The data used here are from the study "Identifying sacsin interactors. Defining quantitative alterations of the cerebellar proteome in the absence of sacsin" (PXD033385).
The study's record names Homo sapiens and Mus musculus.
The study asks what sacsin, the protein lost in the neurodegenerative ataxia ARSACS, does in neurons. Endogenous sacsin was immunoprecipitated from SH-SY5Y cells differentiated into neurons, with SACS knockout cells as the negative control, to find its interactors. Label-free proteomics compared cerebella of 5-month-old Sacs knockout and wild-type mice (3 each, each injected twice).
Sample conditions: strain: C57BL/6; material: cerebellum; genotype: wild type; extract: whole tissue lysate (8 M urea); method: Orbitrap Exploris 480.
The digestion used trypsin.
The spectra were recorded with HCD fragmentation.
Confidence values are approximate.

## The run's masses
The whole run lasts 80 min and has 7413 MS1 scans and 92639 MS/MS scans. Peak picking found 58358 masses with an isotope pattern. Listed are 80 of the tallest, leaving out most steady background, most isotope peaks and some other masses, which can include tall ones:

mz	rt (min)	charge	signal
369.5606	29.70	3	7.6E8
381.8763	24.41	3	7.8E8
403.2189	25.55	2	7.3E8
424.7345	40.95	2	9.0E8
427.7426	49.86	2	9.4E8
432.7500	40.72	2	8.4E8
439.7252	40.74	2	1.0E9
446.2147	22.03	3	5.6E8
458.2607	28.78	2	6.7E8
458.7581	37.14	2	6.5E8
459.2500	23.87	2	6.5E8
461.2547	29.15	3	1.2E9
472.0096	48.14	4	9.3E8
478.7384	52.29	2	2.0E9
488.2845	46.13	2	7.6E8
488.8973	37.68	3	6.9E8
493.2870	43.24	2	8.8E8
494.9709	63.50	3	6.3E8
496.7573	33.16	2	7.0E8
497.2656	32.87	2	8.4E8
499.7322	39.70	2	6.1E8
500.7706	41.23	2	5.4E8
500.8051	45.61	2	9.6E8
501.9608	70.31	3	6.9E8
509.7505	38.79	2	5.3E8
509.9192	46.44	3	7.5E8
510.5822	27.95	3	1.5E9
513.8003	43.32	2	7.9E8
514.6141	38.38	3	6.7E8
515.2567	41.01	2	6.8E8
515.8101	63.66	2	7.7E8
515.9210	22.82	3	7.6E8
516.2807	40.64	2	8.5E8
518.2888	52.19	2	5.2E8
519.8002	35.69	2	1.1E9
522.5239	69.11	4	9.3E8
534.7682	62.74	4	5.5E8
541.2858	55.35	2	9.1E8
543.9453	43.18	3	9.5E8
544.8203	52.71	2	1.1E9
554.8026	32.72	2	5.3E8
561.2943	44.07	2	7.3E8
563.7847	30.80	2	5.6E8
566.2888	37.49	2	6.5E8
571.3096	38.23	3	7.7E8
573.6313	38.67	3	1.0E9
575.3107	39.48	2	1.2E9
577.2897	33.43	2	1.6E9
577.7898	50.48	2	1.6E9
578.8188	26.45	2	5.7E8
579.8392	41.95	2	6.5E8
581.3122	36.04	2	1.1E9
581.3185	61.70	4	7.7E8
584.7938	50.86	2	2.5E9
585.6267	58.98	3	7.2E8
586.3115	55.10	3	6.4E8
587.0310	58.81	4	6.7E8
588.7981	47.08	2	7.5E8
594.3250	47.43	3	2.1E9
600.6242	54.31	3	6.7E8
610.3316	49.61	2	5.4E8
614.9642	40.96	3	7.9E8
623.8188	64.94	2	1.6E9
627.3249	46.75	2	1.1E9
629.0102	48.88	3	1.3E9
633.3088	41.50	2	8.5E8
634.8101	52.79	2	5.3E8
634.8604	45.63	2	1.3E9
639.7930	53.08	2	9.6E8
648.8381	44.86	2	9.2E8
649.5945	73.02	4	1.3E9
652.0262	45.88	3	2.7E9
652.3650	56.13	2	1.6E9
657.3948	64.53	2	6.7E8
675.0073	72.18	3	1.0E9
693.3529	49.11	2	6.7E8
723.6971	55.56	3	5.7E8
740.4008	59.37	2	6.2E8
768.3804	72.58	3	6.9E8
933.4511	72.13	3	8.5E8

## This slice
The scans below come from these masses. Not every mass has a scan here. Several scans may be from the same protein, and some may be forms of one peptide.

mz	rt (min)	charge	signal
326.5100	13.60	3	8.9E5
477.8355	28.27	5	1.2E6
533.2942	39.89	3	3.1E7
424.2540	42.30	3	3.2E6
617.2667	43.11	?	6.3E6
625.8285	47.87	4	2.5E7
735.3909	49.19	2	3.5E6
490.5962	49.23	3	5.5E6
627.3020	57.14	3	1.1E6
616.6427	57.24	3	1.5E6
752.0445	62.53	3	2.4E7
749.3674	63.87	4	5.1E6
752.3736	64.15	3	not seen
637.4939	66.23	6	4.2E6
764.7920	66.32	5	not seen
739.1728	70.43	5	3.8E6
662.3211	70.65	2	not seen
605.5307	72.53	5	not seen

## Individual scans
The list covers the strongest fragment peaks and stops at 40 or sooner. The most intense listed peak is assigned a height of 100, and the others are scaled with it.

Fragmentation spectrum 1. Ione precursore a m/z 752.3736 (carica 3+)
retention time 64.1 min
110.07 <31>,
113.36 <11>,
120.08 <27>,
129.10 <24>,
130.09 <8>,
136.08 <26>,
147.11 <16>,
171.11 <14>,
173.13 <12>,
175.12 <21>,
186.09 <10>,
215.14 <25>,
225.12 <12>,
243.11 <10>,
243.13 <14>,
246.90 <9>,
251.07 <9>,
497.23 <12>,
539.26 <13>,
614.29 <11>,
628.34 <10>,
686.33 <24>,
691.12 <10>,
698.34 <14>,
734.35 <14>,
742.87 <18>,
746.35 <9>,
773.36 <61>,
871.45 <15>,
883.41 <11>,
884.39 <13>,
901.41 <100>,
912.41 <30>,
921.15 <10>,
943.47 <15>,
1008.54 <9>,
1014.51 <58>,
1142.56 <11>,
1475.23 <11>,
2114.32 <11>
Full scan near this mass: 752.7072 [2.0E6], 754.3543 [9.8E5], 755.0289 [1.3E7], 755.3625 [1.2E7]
Ions assigned: immonium F (120.08); immonium Y (136.08); y1 (175.12); internal AN (186.09); a2 (215.14); b2-H2O (225.12); b2 (243.13); b5-H2O (497.23); y4 (539.26); b6 (628.34); y5 (686.33); b7-NH3 (698.34); y6 (773.36); b9 (871.45); y7-H2O (883.41); y7-NH3 (884.39); y7 (901.41); y8 (1014.51); y9 (1142.56)
Rank 1: Q(deam)LANSLSGVQNQLQSFNSYR, probability 75%; QLAN(deam)SLSGVQNQLQSFNSYR, probability 20%

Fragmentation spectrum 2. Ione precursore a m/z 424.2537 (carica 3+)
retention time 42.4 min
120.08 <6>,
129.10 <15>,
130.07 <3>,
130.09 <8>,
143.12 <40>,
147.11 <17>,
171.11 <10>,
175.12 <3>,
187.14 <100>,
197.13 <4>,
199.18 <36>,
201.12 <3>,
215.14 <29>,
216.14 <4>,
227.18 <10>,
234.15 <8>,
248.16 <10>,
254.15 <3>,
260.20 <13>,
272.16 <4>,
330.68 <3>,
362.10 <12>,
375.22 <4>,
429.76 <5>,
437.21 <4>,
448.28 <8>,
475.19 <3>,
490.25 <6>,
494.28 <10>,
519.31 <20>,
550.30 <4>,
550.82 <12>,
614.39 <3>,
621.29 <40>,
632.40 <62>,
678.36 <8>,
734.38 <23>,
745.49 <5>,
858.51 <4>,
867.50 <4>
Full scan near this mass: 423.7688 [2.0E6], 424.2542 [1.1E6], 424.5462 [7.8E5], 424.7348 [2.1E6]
Ions assigned: y1-H2O (129.10); y1-NH3 (130.09); a2 (143.12); y1 (147.11); b2 (171.11); y4-NH3^2+ (215.14); y2-H2O (216.14); y2 (234.15); y8^2+ (429.76); y9^2+ (494.28); b10^2+ (519.31); y10^2+ (550.82); y8 (858.51)
Rank 1: GLLEAGRQLVSK, probability 90%

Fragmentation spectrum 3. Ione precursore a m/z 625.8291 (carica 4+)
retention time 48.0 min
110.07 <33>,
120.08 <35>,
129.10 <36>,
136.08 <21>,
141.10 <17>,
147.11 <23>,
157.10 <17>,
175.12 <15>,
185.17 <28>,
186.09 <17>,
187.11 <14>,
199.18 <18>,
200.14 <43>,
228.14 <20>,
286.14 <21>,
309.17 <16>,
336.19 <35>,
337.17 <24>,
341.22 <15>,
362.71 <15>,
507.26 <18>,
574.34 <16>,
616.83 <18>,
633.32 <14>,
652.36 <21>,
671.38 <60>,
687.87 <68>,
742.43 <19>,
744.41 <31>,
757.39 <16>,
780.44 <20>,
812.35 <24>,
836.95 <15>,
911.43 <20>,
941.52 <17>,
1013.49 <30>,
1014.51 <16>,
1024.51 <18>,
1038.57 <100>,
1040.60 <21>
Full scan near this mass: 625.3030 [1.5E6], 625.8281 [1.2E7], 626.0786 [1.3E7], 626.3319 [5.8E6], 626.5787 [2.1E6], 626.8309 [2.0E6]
Ions assigned: immonium H (110.07); a2 (129.10); b2 (157.10); y1 (175.12); internal AN (186.09); internal IN-CO (200.14); internal IN (228.14); b3 (286.14); y6^2+ (336.19); y7-H2O^2+ (362.71); y5 (574.34); y12^2+ (616.83); y13^2+ (652.36); y6 (671.38); y14^2+ (687.87); y7 (742.43); y15^2+ (744.41); y17^2+ (836.95); y9 (941.52); b10 (1013.49); y10 (1038.57)
Rank 1: VGELTQEANALAAGHPAQAPAINTR, probability 99%

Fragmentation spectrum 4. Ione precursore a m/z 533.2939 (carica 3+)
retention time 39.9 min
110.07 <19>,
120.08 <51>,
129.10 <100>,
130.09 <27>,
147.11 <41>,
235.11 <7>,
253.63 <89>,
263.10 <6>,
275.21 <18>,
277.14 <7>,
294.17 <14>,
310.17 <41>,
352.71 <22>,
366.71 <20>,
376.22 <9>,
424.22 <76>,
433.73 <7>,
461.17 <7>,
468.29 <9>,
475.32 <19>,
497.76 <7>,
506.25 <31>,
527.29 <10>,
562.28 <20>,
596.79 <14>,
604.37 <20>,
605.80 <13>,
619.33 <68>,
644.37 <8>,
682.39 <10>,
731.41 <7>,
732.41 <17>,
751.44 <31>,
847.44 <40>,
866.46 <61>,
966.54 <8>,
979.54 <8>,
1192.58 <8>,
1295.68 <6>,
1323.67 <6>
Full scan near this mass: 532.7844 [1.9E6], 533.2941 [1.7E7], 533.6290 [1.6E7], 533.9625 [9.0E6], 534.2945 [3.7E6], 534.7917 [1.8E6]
Ions assigned: immonium H (110.07); immonium F (120.08); y1-H2O (129.10); y1-NH3 (130.09); y1 (147.11); internal DF-CO (235.11); b4^2+ (253.63); internal DF (263.10); y2 (275.21); b2-NH3 (277.14); b2 (294.17); b5^2+ (310.17); b6^2+ (366.71); y6^2+ (376.22); b7^2+ (424.22); y7^2+ (433.73); y4 (475.32); b8^2+ (497.76); b4 (506.25); precursor-H2O^3+ (527.29); b9^2+ (562.28); b10-H2O^2+ (596.79); y5 (604.37); b10^2+ (605.80); b5 (619.33); b6 (732.41); y6 (751.44); b7 (847.44); y7 (866.46); y8 (979.54); b10-H2O (1192.58); a11 (1295.68); b11 (1323.67)
Rank 1: HRPDLLDFESLKK, probability 99%

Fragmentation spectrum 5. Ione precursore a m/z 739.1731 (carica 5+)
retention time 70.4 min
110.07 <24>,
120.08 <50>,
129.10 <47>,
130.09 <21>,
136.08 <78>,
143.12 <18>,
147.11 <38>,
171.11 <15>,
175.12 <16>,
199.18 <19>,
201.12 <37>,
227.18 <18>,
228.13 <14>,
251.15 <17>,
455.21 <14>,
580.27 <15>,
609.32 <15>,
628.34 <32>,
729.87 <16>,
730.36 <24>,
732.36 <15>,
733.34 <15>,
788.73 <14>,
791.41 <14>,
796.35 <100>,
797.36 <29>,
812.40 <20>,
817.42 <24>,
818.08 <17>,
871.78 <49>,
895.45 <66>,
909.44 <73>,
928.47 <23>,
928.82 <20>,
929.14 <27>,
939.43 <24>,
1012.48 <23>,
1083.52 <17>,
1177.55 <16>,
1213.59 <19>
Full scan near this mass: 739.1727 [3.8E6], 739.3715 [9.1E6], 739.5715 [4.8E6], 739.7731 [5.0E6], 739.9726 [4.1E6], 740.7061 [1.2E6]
Ions assigned: immonium H (110.07); y1-H2O (129.10); y1-NH3 (130.09); immonium Y (136.08); internal VA-CO (143.12); y1 (147.11); internal VA (171.11); internal VQ (228.13); b8^2+ (455.21); b5 (580.27); b7 (796.35); y6 (812.40); y23^3+ (817.42); y24^3+ (871.78); y25^3+ (895.45); b8 (909.44); y26^3+ (928.47); y8 (1012.48); y9 (1083.52)
Rank 1: HEAIETDIVAYSGRVQAVDAVAAELAAEHYHDIK, probability 90%

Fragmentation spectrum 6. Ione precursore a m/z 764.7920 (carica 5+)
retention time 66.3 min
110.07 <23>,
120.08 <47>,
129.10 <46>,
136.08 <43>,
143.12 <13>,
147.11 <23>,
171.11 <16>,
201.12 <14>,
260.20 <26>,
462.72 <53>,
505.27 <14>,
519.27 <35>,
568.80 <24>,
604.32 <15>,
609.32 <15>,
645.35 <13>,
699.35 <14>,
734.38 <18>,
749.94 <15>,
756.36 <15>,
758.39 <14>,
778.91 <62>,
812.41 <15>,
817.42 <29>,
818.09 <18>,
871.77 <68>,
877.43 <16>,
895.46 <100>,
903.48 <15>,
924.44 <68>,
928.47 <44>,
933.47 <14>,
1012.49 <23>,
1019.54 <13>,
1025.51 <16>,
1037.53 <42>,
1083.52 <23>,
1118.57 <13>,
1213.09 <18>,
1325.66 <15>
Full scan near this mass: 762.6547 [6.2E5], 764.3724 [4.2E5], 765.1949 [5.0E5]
Relative to scan 5, this peptide measures about 128.09 Da heavier. Shared peaks include that scan's y1, y6, y8, y9, y23^3+, y24^3+, y25^3+ and y26^3+. Moved by the same mass, divided by the ion's charge: scan 5's b7 to 924.44 (b8 here), b8 to 1037.53 (b9 here), b8^2+ to 519.27 (b9^2+ here).
Ions assigned: immonium H (110.07); y1-H2O (129.10); immonium Y (136.08); internal VA-CO (143.12); y1 (147.11); internal VA (171.11); y2 (260.20); b8^2+ (462.72); b9^2+ (519.27); b10^2+ (568.80); b11^2+ (604.32); y13^2+ (734.38); y6 (812.41); y23^3+ (817.42); y24^3+ (871.77); y25^3+ (895.46); b8 (924.44); y26^3+ (928.47); y8 (1012.49); b9 (1037.53); y9 (1083.52); b10-H2O (1118.57); y11 (1325.66)
Rank 1: KHEAIETDIVAYSGRVQAVDAVAAELAAEHYHDIK, probability 90%

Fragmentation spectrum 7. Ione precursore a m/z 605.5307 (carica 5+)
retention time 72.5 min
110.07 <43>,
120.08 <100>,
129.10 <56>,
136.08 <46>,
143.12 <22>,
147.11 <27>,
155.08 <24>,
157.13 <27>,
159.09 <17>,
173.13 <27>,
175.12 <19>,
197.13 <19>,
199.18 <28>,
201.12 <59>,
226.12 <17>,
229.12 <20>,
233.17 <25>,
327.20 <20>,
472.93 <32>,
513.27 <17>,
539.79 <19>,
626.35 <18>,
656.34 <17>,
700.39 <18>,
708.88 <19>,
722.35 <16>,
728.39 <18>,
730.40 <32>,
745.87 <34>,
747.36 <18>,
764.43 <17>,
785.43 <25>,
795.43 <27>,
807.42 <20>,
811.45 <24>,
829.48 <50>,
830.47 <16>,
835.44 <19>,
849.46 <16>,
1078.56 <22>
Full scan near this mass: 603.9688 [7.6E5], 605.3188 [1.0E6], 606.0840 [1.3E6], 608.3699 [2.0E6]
Ions assigned: immonium H (110.07); y1 (175.12); b7 (722.35); b13^2+ (728.39); y19^3+ (730.40); b8 (835.44); y15^2+ (849.46)
Rank 1: HLAGVEDLLQLHELVEADIAVQAERVR, probability 60%; something unlisted, probability 40%

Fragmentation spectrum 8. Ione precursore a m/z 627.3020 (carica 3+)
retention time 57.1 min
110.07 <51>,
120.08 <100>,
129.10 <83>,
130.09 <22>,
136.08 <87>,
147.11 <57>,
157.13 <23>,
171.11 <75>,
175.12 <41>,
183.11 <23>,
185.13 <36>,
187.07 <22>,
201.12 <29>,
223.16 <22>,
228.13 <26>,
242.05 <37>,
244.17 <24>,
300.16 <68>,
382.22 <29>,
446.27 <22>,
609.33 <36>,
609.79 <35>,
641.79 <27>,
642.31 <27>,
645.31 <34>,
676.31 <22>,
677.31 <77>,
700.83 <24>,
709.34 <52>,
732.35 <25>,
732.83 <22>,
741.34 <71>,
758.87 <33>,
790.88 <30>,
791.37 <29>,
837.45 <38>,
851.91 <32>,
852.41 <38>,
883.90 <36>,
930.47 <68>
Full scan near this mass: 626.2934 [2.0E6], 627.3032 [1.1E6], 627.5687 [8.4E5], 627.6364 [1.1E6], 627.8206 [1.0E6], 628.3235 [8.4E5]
Ions assigned: b2 (171.11); y1 (175.12); b3 (300.16); y6^2+ (382.22); y10-CH4SO^2+ (609.79); y10^2+ (641.79); y11-CH4SO^2+ (645.31); y11^2+ (677.31); y12-CH4SO^2+ (709.34); y12-NH3^2+ (732.83); y12^2+ (741.34); y13^2+ (790.88); y15-CH4SO^2+ (851.91); y15-CH4SO^2+ M+1 (852.41); y15^2+ (883.90)
Rank 1: LGEVQAGW(diox)EDLRATM(ox)R, probability 85%; something unlisted, probability 15%

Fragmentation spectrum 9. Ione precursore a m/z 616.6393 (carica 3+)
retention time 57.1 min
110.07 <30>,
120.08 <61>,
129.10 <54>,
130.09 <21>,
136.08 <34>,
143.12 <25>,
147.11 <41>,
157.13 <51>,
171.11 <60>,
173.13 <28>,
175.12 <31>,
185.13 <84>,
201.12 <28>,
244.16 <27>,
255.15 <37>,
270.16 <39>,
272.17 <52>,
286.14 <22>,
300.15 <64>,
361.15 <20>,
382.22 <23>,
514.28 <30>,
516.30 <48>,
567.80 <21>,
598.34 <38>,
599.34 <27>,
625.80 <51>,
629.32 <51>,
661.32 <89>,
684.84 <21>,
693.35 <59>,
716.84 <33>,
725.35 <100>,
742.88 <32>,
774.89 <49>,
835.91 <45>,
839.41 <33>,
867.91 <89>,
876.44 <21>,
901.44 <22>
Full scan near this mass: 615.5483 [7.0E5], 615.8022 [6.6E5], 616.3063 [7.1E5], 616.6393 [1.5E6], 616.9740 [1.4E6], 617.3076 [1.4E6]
Against scan 8, this peptide measures about 31.99 Da lighter. Recurring here: scan 8's b2, b3, y1 and y6^2+. Shifted by that mass, divided by the ion's charge: that scan's y10^2+ to 625.80, y11^2+ to 661.32, y12^2+ to 725.35, y13^2+ to 774.89, y15^2+ to 867.91.
Ions assigned: a2 (143.12); b2 (171.11); y1 (175.12); b3 (300.15); y6^2+ (382.22); y10^2+ (625.80); y11-CH4SO^2+ (629.32); y11^2+ (661.32); y12-CH4SO^2+ (693.35); y12-NH3^2+ (716.84); y12^2+ (725.35); y13-CH4SO^2+ (742.88); y13^2+ (774.89); y15-CH4SO^2+ (835.91); y14^2+ (839.41); y15^2+ (867.91)
Rank 1: LGEVQAGWEDLRATM(ox)R, probability 99%

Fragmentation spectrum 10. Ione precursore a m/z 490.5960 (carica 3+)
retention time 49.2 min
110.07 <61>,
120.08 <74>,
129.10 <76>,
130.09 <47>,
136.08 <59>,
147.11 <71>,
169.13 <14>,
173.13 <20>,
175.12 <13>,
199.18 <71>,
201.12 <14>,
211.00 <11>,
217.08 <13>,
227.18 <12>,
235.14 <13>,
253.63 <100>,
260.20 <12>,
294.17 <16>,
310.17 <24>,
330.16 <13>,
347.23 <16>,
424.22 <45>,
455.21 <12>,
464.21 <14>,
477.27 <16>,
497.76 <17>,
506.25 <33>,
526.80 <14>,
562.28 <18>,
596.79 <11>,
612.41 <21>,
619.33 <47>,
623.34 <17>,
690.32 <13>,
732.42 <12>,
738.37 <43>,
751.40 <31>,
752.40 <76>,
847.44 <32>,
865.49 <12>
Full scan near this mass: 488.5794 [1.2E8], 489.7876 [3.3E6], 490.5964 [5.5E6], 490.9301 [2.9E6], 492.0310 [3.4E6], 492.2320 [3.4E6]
Relative to scan 4, this peptide measures about 128.09 Da lighter. Recurring here: scan 4's b5, b5^2+, b6, b7, b7^2+, b8^2+, b9^2+ and y1. Shifted by that mass: that scan's y4 to 347.23 (y3 here), y6 to 623.34 (y5 here), y7 to 738.37 (y6 here).
Ions assigned: immonium H (110.07); immonium F (120.08); y1-H2O (129.10); y1-NH3 (130.09); y1 (147.11); internal SL-CO (173.13); internal LL-CO (199.18); internal SL (201.12); internal ES (217.08); internal LL (227.18); b4^2+ (253.63); y2 (260.20); b2 (294.17); b5^2+ (310.17); internal ESL (330.16); y3 (347.23); b7^2+ (424.22); b8^2+ (497.76); b4 (506.25); b9^2+ (562.28); b10-H2O^2+ (596.79); b5 (619.33); y5 (623.34); b6 (732.42); y6 (738.37); b7 (847.44)
Rank 1: HRPDLLDFESLK, probability 99%

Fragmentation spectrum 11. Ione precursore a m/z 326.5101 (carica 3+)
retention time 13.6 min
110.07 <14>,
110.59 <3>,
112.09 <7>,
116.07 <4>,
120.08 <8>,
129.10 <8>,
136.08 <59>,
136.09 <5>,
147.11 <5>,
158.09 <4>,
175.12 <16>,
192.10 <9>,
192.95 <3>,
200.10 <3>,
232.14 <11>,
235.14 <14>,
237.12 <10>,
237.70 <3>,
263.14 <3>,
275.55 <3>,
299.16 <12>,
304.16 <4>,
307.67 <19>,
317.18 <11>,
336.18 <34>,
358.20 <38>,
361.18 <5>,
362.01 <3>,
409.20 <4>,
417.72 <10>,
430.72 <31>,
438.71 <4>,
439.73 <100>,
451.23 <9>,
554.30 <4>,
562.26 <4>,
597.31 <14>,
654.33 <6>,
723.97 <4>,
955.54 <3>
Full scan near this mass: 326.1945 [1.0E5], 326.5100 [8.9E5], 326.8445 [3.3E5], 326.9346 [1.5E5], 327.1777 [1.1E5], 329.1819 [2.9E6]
Ions assigned: immonium R-NH3 (112.09); immonium Y (136.08); y1-NH3 (158.09); y1 (175.12); y2 (232.14); a2 (235.14); b2 (263.14); y5-NH3^2+ (299.16); y5^2+ (307.67); y6^2+ (358.20); y3 (361.18); y7-H2O^2+ (430.72); y7^2+ (439.73); y5-NH3 (597.31)
Rank 1: VYTPREGR, probability 99%

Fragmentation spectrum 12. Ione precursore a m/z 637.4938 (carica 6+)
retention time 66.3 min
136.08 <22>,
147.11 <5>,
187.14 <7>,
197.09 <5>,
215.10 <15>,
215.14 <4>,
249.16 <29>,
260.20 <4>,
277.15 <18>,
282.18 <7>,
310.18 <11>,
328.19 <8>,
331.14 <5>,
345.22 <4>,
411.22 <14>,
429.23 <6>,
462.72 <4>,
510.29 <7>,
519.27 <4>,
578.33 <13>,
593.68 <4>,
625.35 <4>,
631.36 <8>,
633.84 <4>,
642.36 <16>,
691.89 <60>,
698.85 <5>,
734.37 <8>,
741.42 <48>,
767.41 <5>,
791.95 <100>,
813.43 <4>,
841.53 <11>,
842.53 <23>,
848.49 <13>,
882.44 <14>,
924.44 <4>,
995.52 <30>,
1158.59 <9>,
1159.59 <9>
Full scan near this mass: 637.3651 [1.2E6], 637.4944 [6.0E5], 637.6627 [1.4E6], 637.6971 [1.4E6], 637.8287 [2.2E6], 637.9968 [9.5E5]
Same neutral mass as scan 6, in a different charge state and at about the same time. Recurring here: that scan's b8, b8^2+, b9^2+, y1, y2 and y13^2+.
Ions assigned: immonium Y (136.08); y1 (147.11); y2 (260.20); b8^2+ (462.72); b9^2+ (519.27); y12^2+ (698.85); y13^2+ (734.37); b8 (924.44)
Rank 1: KHEAIETDIVAYSGRVQAVDAVAAELAAEHYHDIK, probability 60%; something unlisted, probability 40%

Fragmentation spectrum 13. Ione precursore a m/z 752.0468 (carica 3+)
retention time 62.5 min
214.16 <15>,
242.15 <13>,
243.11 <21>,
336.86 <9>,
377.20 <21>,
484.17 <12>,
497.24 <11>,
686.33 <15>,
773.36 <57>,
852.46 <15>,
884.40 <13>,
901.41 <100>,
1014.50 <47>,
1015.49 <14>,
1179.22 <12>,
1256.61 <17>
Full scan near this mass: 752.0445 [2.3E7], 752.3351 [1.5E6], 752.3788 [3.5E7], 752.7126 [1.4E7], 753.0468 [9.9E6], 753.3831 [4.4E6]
Ions assigned: a2 (214.16); b2 (242.15); internal QN (243.11); b5-NH3 (497.24); y5 (686.33); y6 (773.36); b9-H2O (852.46); y7-NH3 (884.40); y7 (901.41); y8 (1014.50); y10 (1256.61)
Rank 1: QLANSLSGVQNQLQSFNSYR, probability 90%

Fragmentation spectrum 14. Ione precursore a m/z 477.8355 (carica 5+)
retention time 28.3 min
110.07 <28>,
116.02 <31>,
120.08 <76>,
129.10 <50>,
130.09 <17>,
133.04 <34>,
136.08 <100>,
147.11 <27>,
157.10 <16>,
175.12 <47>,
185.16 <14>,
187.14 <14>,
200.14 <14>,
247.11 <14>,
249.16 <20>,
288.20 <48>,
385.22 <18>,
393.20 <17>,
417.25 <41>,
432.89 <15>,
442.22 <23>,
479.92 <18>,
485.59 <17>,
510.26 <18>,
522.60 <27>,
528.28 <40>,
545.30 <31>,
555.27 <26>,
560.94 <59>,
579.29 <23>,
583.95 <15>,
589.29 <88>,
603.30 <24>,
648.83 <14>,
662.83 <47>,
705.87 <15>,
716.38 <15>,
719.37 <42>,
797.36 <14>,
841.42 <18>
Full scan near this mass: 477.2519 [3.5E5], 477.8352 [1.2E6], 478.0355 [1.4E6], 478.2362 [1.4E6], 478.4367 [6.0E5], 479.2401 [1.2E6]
Ions assigned: immonium H (110.07); immonium F (120.08); immonium C(cam) (133.04); y1 (175.12); y2 (288.20); b3 (385.22); b9^3+ (393.20); y3 (417.25); b10^3+ (442.22); b11^3+ (479.92); b12^3+ (522.60); y4-NH3 (528.28); y4 (545.30); b13^3+ (560.94); b9^2+ (589.29); b10^2+ (662.83); b11^2+ (719.37)
Rank 1: LRDNREQQHFLQDC(cam)QELR, probability 99%

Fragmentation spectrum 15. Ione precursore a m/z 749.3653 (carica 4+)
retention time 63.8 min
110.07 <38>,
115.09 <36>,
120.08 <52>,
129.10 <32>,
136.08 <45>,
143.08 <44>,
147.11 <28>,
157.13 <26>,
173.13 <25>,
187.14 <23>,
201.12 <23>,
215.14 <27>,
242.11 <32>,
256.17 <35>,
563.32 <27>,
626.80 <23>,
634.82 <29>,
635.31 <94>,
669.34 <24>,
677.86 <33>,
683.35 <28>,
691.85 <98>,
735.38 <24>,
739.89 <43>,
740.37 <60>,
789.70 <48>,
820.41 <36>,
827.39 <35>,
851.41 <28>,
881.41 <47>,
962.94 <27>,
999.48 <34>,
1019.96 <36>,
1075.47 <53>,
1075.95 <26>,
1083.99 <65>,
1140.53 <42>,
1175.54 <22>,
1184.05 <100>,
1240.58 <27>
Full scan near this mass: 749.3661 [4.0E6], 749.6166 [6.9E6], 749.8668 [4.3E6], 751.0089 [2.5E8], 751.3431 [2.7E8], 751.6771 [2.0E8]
Ions assigned: immonium H (110.07); a2 (115.09); y1-H2O (129.10); immonium Y (136.08); b2 (143.08); y1 (147.11); internal LS-CO (173.13); internal LT-CO (187.14); internal LS (201.12); internal LT (215.14); b3 (256.17); y19^3+ (789.70); y6 (820.41); y20^3+ (827.39); y14^2+ (881.41); y15^2+ (962.94); y16^2+ (1019.96); y17-NH3^2+ (1075.47); y17^2+ (1083.99); y18^2+ (1140.53); y19-NH3^2+ (1175.54); y19^2+ (1184.05); y20^2+ (1240.58)
Rank 1: AALTSALSIQNYHLECTETQAWMREK, probability 90%

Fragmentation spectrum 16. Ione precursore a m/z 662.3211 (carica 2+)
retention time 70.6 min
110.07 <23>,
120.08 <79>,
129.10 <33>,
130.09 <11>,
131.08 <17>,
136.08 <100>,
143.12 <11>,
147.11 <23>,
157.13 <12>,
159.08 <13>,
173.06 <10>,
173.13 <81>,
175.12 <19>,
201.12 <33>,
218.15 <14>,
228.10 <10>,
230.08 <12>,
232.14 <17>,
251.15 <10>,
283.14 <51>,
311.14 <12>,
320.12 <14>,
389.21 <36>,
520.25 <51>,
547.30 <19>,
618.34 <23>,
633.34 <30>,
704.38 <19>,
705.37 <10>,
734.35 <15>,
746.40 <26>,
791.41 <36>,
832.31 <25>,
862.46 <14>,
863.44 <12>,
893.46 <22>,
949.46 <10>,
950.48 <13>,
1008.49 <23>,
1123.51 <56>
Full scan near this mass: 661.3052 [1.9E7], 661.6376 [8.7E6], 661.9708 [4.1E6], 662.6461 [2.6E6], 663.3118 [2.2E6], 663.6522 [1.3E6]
Ions assigned: immonium F (120.08); a2 (173.13); y1 (175.12); b2 (201.12); y2 (232.14); y4 (547.30); y5 (618.34); y6 (746.40); y7 (893.46); y8 (1008.49); y9 (1123.51)
Rank 1: SLDDFQAW(ox)LGR, probability 75%; something unlisted, probability 25%

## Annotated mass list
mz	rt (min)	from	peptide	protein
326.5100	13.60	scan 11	VYTPREGR	Sptbn2
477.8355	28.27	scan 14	LRDNREQQHFLQDC(cam)QELR	Sptbn2
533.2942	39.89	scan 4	HRPDLLDFESLKK	Sptbn2
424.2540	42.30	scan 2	GLLEAGRQLVSK	Sptbn2
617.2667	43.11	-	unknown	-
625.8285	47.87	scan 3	VGELTQEANALAAGHPAQAPAINTR	Sptbn2
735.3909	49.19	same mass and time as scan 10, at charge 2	HRPDLLDFESLK	Sptbn2
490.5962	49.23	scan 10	HRPDLLDFESLK	Sptbn2
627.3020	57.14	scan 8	LGEVQAGW(diox)EDLRATM(ox)R	Sptbn2
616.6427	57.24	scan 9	LGEVQAGWEDLRATM(ox)R	Sptbn2
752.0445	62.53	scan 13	QLANSLSGVQNQLQSFNSYR	Sptbn2
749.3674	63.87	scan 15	AALTSALSIQNYHLECTETQAWMREK	Sptbn2
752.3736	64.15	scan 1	Q(deam)LANSLSGVQNQLQSFNSYR (site uncertain)	Sptbn2
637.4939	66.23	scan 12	KHEAIETDIVAYSGRVQAVDAVAAELAAEHYHDIK (uncertain)	Sptbn2, if the peptide is right
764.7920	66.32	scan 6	KHEAIETDIVAYSGRVQAVDAVAAELAAEHYHDIK	Sptbn2
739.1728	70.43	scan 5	HEAIETDIVAYSGRVQAVDAVAAELAAEHYHDIK	Sptbn2
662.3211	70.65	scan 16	SLDDFQAW(ox)LGR (uncertain)	Sptbn2, if the peptide is right
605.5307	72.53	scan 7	HLAGVEDLLQLHELVEADIAVQAERVR (uncertain)	Sptbn2, if the peptide is right

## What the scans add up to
- Scans 1, 2, 3, 4, 5, 6, 8, 9, 10, 11, 13, 14 and 15: 11 peptides of Spectrin beta chain (Sptbn2, Q68FG2). These scans cover residues 218-230, 332-351, 383-390, 466-500, 952-977, 1015-1055, 1230-1241 and 1274-1291 of its 2388 residues. Scans 7, 12 and 16 may belong here too.